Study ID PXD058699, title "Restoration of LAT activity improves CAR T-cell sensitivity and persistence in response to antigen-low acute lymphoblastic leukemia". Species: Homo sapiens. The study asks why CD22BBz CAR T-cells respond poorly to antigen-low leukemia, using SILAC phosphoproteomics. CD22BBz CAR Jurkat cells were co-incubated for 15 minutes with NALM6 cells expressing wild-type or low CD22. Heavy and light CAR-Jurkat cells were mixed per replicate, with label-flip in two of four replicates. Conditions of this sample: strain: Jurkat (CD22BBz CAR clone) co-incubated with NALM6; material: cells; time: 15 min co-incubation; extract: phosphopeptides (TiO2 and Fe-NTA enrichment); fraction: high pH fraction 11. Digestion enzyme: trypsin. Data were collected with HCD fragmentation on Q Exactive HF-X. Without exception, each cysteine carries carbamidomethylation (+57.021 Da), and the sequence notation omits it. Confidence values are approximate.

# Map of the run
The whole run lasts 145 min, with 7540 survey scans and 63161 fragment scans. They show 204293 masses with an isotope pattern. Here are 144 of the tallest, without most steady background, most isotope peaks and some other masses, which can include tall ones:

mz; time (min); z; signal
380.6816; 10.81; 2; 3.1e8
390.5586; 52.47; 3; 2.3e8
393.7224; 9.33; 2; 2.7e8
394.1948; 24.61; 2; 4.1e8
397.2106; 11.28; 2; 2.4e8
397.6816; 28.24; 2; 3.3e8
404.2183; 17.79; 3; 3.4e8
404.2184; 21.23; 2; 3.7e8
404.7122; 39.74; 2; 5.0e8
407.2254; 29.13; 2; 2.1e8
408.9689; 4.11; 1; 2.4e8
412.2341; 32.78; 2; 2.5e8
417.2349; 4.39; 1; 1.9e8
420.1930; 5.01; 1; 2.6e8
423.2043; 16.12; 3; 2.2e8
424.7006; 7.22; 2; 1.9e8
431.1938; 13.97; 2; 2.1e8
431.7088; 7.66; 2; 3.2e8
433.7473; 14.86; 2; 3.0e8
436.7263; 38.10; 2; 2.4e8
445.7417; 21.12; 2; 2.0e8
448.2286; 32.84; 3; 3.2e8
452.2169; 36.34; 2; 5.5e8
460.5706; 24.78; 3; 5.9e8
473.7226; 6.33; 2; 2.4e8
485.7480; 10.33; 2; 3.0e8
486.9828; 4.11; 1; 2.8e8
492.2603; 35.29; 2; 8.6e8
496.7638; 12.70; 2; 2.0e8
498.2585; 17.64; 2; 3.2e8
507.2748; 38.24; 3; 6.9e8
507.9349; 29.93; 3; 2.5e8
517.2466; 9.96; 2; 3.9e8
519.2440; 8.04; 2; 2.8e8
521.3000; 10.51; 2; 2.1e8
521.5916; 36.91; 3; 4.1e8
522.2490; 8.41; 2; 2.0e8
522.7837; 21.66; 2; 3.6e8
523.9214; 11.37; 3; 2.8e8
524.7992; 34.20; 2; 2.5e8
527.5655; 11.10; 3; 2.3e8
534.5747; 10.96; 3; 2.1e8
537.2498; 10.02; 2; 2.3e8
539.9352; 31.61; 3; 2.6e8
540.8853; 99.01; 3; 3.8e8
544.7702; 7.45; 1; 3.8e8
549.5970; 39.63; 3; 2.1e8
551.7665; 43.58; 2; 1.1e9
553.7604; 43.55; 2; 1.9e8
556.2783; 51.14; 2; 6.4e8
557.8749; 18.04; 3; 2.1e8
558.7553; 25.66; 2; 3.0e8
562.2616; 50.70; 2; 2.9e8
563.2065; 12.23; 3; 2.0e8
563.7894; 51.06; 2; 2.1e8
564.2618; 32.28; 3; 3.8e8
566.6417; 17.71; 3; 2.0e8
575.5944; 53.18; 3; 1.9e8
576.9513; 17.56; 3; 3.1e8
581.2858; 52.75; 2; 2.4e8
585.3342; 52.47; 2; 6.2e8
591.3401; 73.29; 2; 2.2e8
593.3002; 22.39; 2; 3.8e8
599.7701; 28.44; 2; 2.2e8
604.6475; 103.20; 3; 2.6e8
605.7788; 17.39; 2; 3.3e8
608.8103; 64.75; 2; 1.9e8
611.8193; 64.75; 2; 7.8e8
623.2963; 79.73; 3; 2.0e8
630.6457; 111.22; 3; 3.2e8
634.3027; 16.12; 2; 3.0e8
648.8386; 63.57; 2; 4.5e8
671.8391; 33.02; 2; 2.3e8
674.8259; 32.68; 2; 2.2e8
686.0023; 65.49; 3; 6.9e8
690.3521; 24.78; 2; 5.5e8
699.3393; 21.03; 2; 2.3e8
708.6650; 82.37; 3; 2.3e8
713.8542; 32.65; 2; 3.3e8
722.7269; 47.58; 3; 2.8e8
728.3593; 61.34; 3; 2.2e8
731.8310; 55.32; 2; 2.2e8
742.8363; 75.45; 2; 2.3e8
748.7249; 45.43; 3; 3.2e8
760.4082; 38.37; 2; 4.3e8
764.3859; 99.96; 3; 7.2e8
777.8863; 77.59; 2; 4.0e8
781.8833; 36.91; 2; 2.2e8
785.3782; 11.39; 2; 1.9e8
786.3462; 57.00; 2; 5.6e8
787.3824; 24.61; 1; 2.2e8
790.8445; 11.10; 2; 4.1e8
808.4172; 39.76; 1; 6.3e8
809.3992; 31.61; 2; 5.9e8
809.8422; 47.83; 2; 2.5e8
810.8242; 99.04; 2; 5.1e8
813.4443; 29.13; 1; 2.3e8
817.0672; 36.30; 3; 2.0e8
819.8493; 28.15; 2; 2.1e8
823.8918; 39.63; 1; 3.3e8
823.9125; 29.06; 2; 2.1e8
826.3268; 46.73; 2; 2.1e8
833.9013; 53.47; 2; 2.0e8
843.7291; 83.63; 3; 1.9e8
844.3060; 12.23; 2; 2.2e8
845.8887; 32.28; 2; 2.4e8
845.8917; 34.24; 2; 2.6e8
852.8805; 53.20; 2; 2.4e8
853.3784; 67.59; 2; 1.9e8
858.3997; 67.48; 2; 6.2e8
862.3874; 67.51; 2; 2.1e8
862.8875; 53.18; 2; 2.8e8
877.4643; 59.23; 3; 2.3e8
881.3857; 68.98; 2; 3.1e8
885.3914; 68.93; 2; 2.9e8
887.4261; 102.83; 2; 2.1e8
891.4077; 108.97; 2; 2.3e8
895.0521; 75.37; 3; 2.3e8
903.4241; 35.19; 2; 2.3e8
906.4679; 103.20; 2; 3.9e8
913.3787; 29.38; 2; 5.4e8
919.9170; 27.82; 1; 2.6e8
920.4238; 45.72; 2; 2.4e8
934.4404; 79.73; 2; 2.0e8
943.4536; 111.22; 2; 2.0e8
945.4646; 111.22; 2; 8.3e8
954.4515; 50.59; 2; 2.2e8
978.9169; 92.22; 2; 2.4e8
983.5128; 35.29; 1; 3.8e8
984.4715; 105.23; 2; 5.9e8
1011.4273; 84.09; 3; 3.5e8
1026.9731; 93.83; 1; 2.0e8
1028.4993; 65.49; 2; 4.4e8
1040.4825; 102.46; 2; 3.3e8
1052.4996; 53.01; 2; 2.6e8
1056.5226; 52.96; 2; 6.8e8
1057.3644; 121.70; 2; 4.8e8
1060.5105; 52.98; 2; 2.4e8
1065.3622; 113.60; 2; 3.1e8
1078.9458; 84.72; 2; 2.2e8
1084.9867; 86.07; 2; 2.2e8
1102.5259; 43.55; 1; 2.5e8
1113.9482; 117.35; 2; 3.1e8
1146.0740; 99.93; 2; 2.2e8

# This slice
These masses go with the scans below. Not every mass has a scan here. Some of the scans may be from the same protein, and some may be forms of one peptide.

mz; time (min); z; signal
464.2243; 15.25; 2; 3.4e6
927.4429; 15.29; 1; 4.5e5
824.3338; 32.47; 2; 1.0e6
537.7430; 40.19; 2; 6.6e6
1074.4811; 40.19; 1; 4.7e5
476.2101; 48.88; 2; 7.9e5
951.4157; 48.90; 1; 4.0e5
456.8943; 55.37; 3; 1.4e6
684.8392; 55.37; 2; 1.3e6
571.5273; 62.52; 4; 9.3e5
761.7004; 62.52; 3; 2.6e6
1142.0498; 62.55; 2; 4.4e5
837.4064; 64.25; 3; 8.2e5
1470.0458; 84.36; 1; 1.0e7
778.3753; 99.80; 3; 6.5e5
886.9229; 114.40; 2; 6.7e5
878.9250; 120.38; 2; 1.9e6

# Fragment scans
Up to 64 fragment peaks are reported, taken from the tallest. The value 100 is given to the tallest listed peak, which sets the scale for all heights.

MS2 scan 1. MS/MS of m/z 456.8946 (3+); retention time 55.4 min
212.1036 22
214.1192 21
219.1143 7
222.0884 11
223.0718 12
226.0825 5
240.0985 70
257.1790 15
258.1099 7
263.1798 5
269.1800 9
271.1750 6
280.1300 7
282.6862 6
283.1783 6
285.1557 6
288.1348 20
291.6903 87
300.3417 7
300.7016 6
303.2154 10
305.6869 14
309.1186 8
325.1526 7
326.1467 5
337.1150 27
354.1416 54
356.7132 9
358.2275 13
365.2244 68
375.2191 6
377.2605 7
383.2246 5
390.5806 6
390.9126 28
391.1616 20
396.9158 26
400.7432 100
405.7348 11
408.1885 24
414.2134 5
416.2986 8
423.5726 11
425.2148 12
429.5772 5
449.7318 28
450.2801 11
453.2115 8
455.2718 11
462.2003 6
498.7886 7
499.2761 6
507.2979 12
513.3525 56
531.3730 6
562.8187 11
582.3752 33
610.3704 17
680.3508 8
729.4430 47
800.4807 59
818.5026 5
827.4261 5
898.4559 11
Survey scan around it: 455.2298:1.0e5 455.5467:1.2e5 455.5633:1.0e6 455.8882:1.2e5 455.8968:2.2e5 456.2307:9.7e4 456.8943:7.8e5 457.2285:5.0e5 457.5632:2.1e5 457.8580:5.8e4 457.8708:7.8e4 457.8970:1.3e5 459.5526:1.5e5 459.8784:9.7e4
Fragment matches:
303.2154: y2 +KR
416.2986: y3 +L
513.3525: y4 +P
257.1790: y4++
680.3508: y5 +S[Phospho]
827.4261: y6 +F
414.2134: y6++
898.4559: y7 +A
449.7318: y7++
258.1099: b2 +EQ
582.3752: y5-H3PO4
291.6903: y5-H3PO4++
729.4430: y6-H3PO4
365.2244: y6-H3PO4++
800.4807: y7-H3PO4
400.7432: y7-H3PO4++
450.2801: y8-H3PO4++
507.2979: y9-H3PO4++
240.0985: b2-H2O
354.1416: b3-H2O
453.2115: b4-H2O
214.1192: internal NV
219.1143: internal AF
285.1557: internal NVA
Assignment: EQNVAFS[Phospho]PLKR (secure, 99%)
From: Dihydropyrimidine dehydrogenase [NADP(+)] (DPYD, Q12882)

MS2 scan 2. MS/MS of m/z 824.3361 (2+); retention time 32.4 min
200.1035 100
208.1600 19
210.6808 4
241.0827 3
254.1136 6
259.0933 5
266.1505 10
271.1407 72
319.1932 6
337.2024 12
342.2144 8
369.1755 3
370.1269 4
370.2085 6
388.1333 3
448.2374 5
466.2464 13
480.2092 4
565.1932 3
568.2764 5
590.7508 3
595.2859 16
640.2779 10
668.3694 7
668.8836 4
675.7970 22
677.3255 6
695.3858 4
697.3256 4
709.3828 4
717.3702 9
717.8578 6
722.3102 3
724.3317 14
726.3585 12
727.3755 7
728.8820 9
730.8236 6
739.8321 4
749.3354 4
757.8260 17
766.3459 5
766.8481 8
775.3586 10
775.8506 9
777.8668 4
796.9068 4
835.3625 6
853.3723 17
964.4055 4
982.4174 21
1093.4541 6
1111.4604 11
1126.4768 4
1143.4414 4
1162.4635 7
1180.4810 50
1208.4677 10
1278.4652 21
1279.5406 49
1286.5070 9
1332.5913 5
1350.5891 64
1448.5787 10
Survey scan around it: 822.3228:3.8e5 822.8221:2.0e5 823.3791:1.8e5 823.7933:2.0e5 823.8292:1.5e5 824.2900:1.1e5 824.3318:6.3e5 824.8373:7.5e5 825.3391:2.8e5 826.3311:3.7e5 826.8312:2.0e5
Fragment matches:
208.1600: y2 +GK[Label:2H(4)]
337.2024: y3 +E
466.2464: y4 +E
595.2859: y5 +E
724.3317: y6 +E
853.3723: y7 +E
982.4174: y8 +E
1111.4604: y9 +E
1278.4652: y10 +S[Phospho]
200.1035: b2 +AQ
271.1407: b3 +A
370.2085: b4 +V
319.1932: y3-H2O
448.2374: y4-H2O
835.3625: y7-H2O
964.4055: y8-H2O
1093.4541: y9-H2O
1180.4810: y10-H3PO4
590.7508: y10-H3PO4++
1279.5406: y11-H3PO4
640.2779: y11-H3PO4++
1350.5891: y12-H3PO4
675.7970: y12-H3PO4++
739.8321: y13-H3PO4++
254.1136: b3-NH3
568.2764: b6-H3PO4
342.2144: a4
241.0827: internal EE-H2O
259.0933: internal EE
370.1269: internal EEE-H2O
388.1333: internal EEE
Assignment: AQAVS[Phospho]EEEEEEEGK[Label:2H(4)] (secure, 99%)
From: ATP-dependent RNA helicase DDX24 (DDX24, Q9GZR7)

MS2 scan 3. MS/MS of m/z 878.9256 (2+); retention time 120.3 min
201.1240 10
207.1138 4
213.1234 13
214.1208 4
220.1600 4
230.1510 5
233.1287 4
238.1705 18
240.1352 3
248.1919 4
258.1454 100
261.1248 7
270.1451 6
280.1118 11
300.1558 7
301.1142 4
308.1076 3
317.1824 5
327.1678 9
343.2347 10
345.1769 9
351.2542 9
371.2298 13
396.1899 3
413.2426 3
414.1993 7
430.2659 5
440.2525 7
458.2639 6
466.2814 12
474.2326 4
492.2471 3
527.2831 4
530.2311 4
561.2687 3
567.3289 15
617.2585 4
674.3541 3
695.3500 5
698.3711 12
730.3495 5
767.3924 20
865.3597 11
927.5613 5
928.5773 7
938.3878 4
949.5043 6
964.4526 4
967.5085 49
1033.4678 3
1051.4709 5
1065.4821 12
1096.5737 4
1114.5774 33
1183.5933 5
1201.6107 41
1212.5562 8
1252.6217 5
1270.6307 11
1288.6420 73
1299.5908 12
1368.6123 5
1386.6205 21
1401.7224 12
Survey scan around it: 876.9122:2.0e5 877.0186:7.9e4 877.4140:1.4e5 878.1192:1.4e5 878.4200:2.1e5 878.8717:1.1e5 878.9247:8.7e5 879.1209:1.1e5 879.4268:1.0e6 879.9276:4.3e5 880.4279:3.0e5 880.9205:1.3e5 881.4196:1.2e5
Fragment matches:
238.1705: y2 +SK[Label:2H(4)]
351.2542: y3 +L
466.2814: y4 +D
567.3289: y5 +T
698.3711: y6 +M
1065.4821: y9 +SLS[Phospho]
1212.5562: y10 +F
1299.5908: y11 +S
1386.6205: y12 +S
258.1454: b3 +SGL
371.2298: b4 +L
458.2639: b5 +S
220.1600: y2-H2O
767.3924: y7-H3PO4
967.5085: y9-H3PO4
1114.5774: y10-H3PO4
1201.6107: y11-H3PO4
1288.6420: y12-H3PO4
1368.6123: y12-H2O
1401.7224: y13-H3PO4
240.1352: b3-H2O
440.2525: b5-H2O
527.2831: b6-H2O
674.3541: b7-H2O
230.1510: a3
343.2347: a4
430.2659: a5
201.1240: internal LS
Assignment: SGLLSSFSLS[Phospho]MTDLSK[Label:2H(4)] (secure, 98%)
From: Kinesin-like protein KIF16B (KIF16B, Q96L93)

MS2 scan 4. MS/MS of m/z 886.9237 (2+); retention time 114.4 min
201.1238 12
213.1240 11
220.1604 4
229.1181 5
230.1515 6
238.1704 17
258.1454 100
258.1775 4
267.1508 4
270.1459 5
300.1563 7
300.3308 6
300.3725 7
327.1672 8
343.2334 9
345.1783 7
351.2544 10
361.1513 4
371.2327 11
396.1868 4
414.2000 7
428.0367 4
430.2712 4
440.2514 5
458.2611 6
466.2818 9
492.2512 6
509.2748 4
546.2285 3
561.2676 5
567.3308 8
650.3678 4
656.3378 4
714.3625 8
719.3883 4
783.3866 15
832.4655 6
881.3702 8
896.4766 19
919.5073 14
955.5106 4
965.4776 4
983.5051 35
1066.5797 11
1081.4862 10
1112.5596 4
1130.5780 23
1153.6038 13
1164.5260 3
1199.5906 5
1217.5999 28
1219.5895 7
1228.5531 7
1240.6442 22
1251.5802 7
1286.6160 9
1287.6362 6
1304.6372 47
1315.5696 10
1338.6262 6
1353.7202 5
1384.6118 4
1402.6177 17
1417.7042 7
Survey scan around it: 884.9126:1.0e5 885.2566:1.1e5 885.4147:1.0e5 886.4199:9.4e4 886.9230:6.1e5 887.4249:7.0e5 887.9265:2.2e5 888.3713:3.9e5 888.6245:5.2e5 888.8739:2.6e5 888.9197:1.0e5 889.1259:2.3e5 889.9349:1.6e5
Against scan 3, the neutral mass is about 16.00 Da heavier. Recurring here: scan 3's b3, b4, b5, y2, y3, y4 and y5. Shifted by that mass: scan 3's y6 to 714.3625, y9 to 1081.4862, y10 to 1228.5531, y11 to 1315.5696, y12 to 1402.6177.
Fragment matches:
238.1704: y2 +SK[Label:2H(4)]
351.2544: y3 +L
466.2818: y4 +D
567.3308: y5 +T
714.3625: y6 +M[Oxidation]
881.3702: y7 +S[Phospho]
1081.4862: y9 +SL
1228.5531: y10 +F
1315.5696: y11 +S
1402.6177: y12 +S
258.1454: b3 +SGL
371.2327: b4 +L
458.2611: b5 +S
220.1604: y2-H2O
650.3678: y6-CH4SO
783.3866: y7-H3PO4
896.4766: y8-H3PO4
983.5051: y9-H3PO4
492.2512: y9-H3PO4++
1130.5780: y10-H3PO4
1217.5999: y11-H3PO4
1251.5802: y11-CH4SO
1304.6372: y12-H3PO4
1384.6118: y12-H2O
1417.7042: y13-H3PO4
440.2514: b5-H2O
230.1515: a3
343.2334: a4
201.1238: internal LS
229.1181: internal DL
Assignment: SGLLSSFSLS[Phospho]M[Oxidation]TDLSK[Label:2H(4)] (secure, 99%)
From: Kinesin-like protein KIF16B (KIF16B, Q96L93)

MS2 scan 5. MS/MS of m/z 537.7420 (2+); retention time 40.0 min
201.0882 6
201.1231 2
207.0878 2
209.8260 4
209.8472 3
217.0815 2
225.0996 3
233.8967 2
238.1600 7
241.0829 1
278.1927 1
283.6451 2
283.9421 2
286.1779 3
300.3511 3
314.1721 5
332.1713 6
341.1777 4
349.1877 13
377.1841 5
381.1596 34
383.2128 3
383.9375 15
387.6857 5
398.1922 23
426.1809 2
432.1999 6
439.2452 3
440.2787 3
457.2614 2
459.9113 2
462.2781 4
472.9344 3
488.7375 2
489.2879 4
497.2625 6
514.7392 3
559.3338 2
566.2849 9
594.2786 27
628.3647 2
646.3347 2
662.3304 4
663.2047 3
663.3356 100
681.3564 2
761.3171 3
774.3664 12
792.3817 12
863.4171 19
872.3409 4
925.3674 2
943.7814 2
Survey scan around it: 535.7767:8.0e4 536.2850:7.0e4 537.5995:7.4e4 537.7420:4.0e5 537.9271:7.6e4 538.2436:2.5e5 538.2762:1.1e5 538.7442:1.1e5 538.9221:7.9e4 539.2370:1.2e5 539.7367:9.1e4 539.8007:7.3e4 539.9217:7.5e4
Fragment matches:
238.1600: y2 +GR[Label:13C(6)]
398.1922: y3 +C
497.2625: y4 +V
761.3171: y6 +PS[Phospho]
381.1596: y6++
314.1721: b3 +IAE
566.2849: y5-H3PO4
283.6451: y5-H3PO4++
663.3356: y6-H3PO4
332.1713: y6-H3PO4++
792.3817: y7-H3PO4
872.3409: y7-H2O
863.4171: y8-H3PO4
286.1779: a3
201.0882: internal AE
Assignment: IAEPS[Phospho]VCGR[Label:13C(6)] (secure, 99%)
From: DNA replication licensing factor MCM4 (MCM4, P33991)

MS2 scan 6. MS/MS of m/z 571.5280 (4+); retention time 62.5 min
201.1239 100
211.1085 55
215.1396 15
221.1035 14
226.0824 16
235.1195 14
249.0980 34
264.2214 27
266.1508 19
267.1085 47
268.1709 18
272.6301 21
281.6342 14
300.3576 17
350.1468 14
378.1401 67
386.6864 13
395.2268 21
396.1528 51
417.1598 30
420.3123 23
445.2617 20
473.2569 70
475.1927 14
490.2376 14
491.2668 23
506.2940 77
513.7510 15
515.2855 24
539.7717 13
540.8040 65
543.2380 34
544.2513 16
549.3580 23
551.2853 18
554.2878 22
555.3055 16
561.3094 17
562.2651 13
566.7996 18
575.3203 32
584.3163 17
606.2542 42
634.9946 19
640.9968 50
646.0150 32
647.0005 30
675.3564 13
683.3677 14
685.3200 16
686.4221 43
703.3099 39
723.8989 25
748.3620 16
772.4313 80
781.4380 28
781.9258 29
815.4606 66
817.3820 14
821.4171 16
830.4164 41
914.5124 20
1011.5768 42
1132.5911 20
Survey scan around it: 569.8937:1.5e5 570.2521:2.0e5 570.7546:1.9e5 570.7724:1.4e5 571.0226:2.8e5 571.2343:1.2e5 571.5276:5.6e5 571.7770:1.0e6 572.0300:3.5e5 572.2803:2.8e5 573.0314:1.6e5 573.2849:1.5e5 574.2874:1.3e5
Fragment matches:
264.2214: y2 +LK[Label:2H(4)]
420.3123: y4 +GV
549.3580: y5 +E
686.4221: y6 +H
815.4606: y7 +E
914.5124: y8 +V
1011.5768: y9 +P
506.2940: y9++
830.4164: y15++
540.8040: y10-H3PO4++
584.3163: y11-H3PO4++
781.4380: y15-H3PO4++
821.4171: y15-H2O++
211.1085: b2-H2O
606.2542: b5-H2O
703.3099: b6-H2O
544.2513: b10-H2O++
201.1239: a2
378.1401: internal EEH-H2O
395.2268: internal PPLS
396.1528: internal EEH
Assignment: EVEEHPPLSSS[Phospho]PVEHEGVLK[Label:2H(4)] (probable, 95%)
From: Zinc finger protein 852 (ZNF852, Q6ZMS4)

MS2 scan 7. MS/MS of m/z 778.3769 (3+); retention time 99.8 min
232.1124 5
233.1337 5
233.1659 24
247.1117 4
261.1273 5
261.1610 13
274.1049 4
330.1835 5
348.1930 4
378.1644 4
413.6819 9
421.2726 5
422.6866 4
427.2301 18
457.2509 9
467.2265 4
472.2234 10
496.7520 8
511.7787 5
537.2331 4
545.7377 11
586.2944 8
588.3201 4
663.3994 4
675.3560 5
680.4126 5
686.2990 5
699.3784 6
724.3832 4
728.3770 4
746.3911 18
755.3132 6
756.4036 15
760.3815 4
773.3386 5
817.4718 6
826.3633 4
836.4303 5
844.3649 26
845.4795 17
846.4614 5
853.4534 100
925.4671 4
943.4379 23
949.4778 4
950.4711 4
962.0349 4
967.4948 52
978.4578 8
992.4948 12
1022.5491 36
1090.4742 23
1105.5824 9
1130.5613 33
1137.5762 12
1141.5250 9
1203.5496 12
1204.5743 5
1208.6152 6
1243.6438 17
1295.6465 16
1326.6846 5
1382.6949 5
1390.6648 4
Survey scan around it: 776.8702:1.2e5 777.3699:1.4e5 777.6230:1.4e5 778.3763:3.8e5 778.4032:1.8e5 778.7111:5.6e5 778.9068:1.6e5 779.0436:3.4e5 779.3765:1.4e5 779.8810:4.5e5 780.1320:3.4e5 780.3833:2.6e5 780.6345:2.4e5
Fragment matches:
457.2509: y3 +FER[Label:13C(6)]
586.2944: y4 +E
699.3784: y5 +L
756.4036: y6 +G
853.4534: y7 +P
427.2301: y7++
967.4948: y8 +N
1130.5613: y9 +Y
1243.6438: y10 +L
1390.6648: y11 +M[Oxidation]
686.2990: b5
773.3386: b6 +S
844.3649: b7 +A
422.6866: b7++
943.4379: b8 +V
472.2234: b8++
1090.4742: b9 +M[Oxidation]
545.7377: b9++
1203.5496: b10 +L
836.4303: y7-NH3
949.4778: y8-H2O
950.4711: y8-NH3
1326.6846: y11-CH4SO
588.3201: b5-H3PO4
675.3560: b6-H3PO4
755.3132: b6-H2O
378.1644: b6-H2O++
746.3911: b7-H3PO4
826.3633: b7-H2O
413.6819: b7-H2O++
992.4948: b9-H3PO4
496.7520: b9-H3PO4++
537.2331: b9-NH3++
1105.5824: b10-H3PO4
1382.6949: b12-H3PO4
233.1337: internal M[Oxidation]L-CO
247.1117: internal VM[Oxidation]
261.1273: internal M[Oxidation]L
Assignment: S[Phospho]R[Label:13C(6)]ENLSAVM[Oxidation]LYNPGLEFER[Label:13C(6)] (probable, 95%)
From: Kinesin-like protein KIF16B (KIF16B, Q96L93)

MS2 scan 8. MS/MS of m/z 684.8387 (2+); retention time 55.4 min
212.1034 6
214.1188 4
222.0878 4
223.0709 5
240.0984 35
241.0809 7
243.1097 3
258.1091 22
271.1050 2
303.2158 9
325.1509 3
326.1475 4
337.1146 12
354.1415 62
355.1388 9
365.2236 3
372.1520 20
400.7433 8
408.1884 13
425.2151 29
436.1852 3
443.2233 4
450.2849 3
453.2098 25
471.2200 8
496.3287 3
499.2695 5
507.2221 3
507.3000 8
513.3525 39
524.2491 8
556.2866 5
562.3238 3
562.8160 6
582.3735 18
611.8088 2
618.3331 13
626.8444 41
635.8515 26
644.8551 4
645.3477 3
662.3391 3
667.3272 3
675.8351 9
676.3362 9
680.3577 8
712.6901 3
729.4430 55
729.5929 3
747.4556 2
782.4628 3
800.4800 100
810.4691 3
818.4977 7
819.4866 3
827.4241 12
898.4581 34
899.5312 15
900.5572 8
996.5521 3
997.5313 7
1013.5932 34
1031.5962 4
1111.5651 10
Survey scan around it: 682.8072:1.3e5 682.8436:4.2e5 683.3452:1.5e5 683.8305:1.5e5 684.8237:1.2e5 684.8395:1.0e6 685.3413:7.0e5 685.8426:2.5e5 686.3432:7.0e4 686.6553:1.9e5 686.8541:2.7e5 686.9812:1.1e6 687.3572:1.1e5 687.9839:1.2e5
Same neutral mass as scan 1, at another charge and at about the same time. The peaks in common include scan 1's b2, y2, y4, y5, y6 and y7.
Fragment matches:
303.2158: y2 +KR
513.3525: y4 +PL
680.3577: y5 +S[Phospho]
827.4241: y6 +F
898.4581: y7 +A
997.5313: y8 +V
499.2695: y8++
1111.5651: y9 +N
556.2866: y9++
258.1091: b2 +EQ
372.1520: b3 +N
471.2200: b4 +V
496.3287: y4-NH3
582.3735: y5-H3PO4
662.3391: y5-H2O
729.4430: y6-H3PO4
365.2236: y6-H3PO4++
800.4800: y7-H3PO4
400.7433: y7-H3PO4++
899.5312: y8-H3PO4
450.2849: y8-H3PO4++
1013.5932: y9-H3PO4
507.3000: y9-H3PO4++
611.8088: y10-NH3++
240.0984: b2-H2O
241.0809: b2-NH3
354.1415: b3-H2O
453.2098: b4-H2O
524.2491: b5-H2O
443.2233: a4
635.8515: prec-H3PO4++
675.8351: prec-H2O++
676.3362: prec-NH3++
214.1188: internal NV
243.1097: internal QN
Assignment: EQNVAFS[Phospho]PLKR (secure, 99%)
From: Dihydropyrimidine dehydrogenase [NADP(+)] (DPYD, Q12882)

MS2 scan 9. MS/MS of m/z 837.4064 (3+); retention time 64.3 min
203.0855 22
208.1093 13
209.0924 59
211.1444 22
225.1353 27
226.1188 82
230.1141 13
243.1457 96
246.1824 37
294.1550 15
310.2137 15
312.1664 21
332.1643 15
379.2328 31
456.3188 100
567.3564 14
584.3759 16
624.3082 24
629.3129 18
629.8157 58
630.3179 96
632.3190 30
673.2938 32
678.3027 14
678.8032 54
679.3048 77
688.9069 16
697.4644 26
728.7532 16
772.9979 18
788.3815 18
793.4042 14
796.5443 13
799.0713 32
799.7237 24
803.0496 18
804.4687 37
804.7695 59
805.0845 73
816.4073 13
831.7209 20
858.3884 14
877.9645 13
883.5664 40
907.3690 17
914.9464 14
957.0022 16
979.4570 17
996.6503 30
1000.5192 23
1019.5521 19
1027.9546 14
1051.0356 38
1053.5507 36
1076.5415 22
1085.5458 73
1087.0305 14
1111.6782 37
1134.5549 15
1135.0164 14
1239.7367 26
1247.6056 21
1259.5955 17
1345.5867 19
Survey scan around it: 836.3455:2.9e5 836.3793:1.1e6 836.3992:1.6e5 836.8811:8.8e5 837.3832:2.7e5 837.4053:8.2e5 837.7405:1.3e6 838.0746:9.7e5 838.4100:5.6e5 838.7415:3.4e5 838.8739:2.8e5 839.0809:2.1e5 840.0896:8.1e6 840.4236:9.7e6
Fragment matches:
246.1824: y2 +VK
456.3188: y4 +PI
584.3759: y5 +Q
697.4644: y6 +I
796.5443: y7 +V
883.5664: y8 +S
996.6503: y9 +L
1111.6782: y10 +D
1239.7367: y11 +Q
688.9069: y12++ +H
877.9645: y16++
957.0022: y18++ +SA
1000.5192: y19++ +S
1051.0356: y20++ +T
1134.5549: y21++ +S[Phospho]
243.1457: b2 +NK
907.3690: b17++
1027.9546: b19++ +IQ
567.3564: y5-NH3
1085.5458: y21-H3PO4++
225.1353: b2-H2O
226.1188: b2-NH3
312.1664: b3-H3PO4
858.3884: b17-H3PO4++
914.9464: b18-H3PO4++
831.7209: prec-NH3+++
211.1444: internal PI
310.2137: internal PIV
Assignment: NKS[Phospho]TSSAM[Oxidation]SGSHQDLSVIQPIVK (probable, 90%); or NKST[Phospho]SSAM[Oxidation]SGSHQDLSVIQPIVK (outside chance, 5%)
Too few site-determining ions to place the modification firmly.
From: Rab-3A-interacting protein (RAB3IP, Q96QF0)

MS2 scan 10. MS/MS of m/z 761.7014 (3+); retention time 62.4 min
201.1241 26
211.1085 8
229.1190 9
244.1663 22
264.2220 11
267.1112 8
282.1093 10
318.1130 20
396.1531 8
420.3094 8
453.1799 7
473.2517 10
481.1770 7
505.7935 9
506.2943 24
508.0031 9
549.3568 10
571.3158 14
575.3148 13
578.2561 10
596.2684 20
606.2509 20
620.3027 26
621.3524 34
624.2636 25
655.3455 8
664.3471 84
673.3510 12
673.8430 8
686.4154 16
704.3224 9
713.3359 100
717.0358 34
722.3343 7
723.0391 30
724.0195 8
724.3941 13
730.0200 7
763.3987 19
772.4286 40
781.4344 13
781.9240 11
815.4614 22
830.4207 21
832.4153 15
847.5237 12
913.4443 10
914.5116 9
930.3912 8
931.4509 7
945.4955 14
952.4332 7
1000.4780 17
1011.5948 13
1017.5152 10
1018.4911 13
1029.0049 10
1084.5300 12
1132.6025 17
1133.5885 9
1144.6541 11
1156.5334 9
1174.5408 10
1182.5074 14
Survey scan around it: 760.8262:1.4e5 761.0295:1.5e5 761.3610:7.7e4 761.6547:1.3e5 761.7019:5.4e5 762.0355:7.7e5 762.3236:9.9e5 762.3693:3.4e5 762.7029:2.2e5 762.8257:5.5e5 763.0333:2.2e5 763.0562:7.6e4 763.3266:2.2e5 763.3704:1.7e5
Same neutral mass as scan 6, at another charge and at about the same time. Shared peaks include scan 6's y4, y5, y6, y7, y8, y9, y9++ and y15++.
Fragment matches:
264.2220: y2 +LK[Label:2H(4)]
420.3094: y4 +GV
549.3568: y5 +E
686.4154: y6 +H
815.4614: y7 +E
914.5116: y8 +V
1011.5948: y9 +P
506.2943: y9++
830.4207: y15++
229.1190: b2 +EV
624.2636: b5 +EEH
931.4509: b8 +PPL
1018.4911: b9 +S
781.4344: y15-H3PO4++
211.1085: b2-H2O
606.2509: b5-H2O
913.4443: b8-H2O
1000.4780: b9-H2O
1174.5408: b11-H3PO4
201.1241: a2
596.2684: a5
396.1531: internal EEH
Assignment: EVEEHPPLSSS[Phospho]PVEHEGVLK[Label:2H(4)] (favoured, 65%); or EVEEHPPLSS[Phospho]SPVEHEGVLK[Label:2H(4)] (outside chance, 25%); or EVEEHPPLS[Phospho]SSPVEHEGVLK[Label:2H(4)] (outside chance, 5%)
Too few site-determining ions to place the modification firmly.
From: Zinc finger protein 852 (ZNF852, Q6ZMS4)

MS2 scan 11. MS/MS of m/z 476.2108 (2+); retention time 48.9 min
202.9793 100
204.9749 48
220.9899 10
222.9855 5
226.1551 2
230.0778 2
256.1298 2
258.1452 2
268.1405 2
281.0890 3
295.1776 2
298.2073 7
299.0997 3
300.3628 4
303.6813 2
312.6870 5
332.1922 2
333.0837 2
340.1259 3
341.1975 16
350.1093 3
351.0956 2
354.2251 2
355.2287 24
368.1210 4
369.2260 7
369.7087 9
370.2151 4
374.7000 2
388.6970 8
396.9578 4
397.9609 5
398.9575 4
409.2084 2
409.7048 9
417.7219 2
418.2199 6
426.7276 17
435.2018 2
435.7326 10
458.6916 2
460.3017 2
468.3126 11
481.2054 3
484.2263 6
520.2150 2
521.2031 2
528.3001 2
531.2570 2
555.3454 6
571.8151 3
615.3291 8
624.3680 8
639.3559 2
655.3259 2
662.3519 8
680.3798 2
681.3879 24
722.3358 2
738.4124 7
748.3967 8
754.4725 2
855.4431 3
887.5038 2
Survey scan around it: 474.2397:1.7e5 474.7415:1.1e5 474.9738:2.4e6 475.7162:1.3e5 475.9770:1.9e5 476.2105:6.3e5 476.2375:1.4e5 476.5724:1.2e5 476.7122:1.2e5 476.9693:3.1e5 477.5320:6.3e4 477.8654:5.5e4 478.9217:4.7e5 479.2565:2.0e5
Fragment matches:
298.2073: y2 +FK[Label:2H(4)]
355.2287: y3 +G
468.3126: y4 +L
555.3454: y5 +S
230.0778: b3 +DGG
624.3680: y6-H3PO4
312.6870: y6-H3PO4++
681.3879: y7-H3PO4
341.1975: y7-H3PO4++
738.4124: y8-H3PO4
369.7087: y8-H3PO4++
299.0997: b4-H3PO4
258.1452: internal SLG
350.1093: internal S[Phospho]SL-H2O
368.1210: internal S[Phospho]SL
Assignment: DGGS[Phospho]SLGFK[Label:2H(4)] (secure, 98%)
From: Insulin receptor (INSR, P06213)

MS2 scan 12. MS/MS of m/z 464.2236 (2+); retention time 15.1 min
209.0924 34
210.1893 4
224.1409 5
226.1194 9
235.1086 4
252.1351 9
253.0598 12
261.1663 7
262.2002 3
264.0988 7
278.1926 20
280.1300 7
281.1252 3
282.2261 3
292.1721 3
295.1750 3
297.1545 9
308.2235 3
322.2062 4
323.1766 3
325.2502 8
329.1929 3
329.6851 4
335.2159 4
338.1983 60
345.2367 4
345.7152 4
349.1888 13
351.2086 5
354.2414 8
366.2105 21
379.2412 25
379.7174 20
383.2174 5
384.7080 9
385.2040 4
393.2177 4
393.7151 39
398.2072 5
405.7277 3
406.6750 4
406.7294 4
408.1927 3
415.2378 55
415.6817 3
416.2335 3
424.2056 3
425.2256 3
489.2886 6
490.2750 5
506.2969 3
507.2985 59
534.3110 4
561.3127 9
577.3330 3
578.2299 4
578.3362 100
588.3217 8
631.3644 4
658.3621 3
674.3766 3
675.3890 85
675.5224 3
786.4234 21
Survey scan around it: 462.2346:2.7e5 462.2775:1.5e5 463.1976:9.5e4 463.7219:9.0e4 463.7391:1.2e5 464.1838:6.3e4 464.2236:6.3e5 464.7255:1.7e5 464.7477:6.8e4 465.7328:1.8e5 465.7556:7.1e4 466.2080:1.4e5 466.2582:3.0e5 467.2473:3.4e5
Fragment matches:
278.1926: y2 +PR[Label:13C(6)]
379.2412: y3 +T
507.2985: y4 +Q
578.3362: y5 +A
675.3890: y6 +P
338.1983: y6++
253.0598: b2 +AT[Phospho]
261.1663: y2-NH3
489.2886: y4-H2O
490.2750: y4-NH3
561.3127: y5-NH3
658.3621: y6-NH3
329.1929: y6-H2O++
329.6851: y6-NH3++
379.7174: y7-H3PO4++
252.1351: b3-H3PO4
415.2378: prec-H3PO4++
297.1545: internal PAQ
398.2072: internal PAQT
Assignment: AT[Phospho]PAQTPR[Label:13C(6)] (secure, 99%)
From: DNA replication licensing factor MCM4 (MCM4, P33991)

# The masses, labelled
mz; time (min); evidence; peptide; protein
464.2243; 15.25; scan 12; AT[Phospho]PAQTPR[Label:13C(6)]; MCM4
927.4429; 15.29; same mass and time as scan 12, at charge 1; AT[Phospho]PAQTPR[Label:13C(6)]; MCM4
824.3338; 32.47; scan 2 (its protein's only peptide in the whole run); AQAVS[Phospho]EEEEEEEGK[Label:2H(4)]; DDX24 (rests on one peptide)
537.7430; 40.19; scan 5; IAEPS[Phospho]VCGR[Label:13C(6)]; MCM4
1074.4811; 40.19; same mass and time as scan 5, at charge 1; IAEPS[Phospho]VCGR[Label:13C(6)]; MCM4
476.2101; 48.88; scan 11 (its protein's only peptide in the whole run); DGGS[Phospho]SLGFK[Label:2H(4)]; INSR (rests on one peptide)
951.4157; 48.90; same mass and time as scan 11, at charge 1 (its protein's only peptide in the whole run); DGGS[Phospho]SLGFK[Label:2H(4)]; INSR (rests on one peptide)
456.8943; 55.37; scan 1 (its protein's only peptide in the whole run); EQNVAFS[Phospho]PLKR; DPYD (rests on one peptide)
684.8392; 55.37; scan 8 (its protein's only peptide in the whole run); EQNVAFS[Phospho]PLKR; DPYD (rests on one peptide)
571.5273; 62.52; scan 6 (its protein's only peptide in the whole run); EVEEHPPLSSS[Phospho]PVEHEGVLK[Label:2H(4)]; ZNF852 (rests on one peptide)
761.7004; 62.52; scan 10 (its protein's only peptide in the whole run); EVEEHPPLSSS[Phospho]PVEHEGVLK[Label:2H(4)] (site uncertain); ZNF852 (rests on one peptide)
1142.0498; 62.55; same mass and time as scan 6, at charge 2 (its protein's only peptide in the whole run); EVEEHPPLSSS[Phospho]PVEHEGVLK[Label:2H(4)]; ZNF852 (rests on one peptide)
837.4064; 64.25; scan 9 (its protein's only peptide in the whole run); NKS[Phospho]TSSAM[Oxidation]SGSHQDLSVIQPIVK (site uncertain); RAB3IP (rests on one peptide)
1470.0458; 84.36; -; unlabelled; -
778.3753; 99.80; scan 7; S[Phospho]R[Label:13C(6)]ENLSAVM[Oxidation]LYNPGLEFER[Label:13C(6)]; KIF16B
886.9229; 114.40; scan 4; SGLLSSFSLS[Phospho]M[Oxidation]TDLSK[Label:2H(4)]; KIF16B
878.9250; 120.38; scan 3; SGLLSSFSLS[Phospho]MTDLSK[Label:2H(4)]; KIF16B

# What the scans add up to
- Scans 3, 4 and 7: 2 peptides of Kinesin-like protein KIF16B (KIF16B, Q96L93). These scans cover residues 566-600 of its 1317 residues.
- Scans 5 and 12: 2 peptides of DNA replication licensing factor MCM4 (MCM4, P33991). These scans cover residues 18-25 and 322-330 of its 863 residues.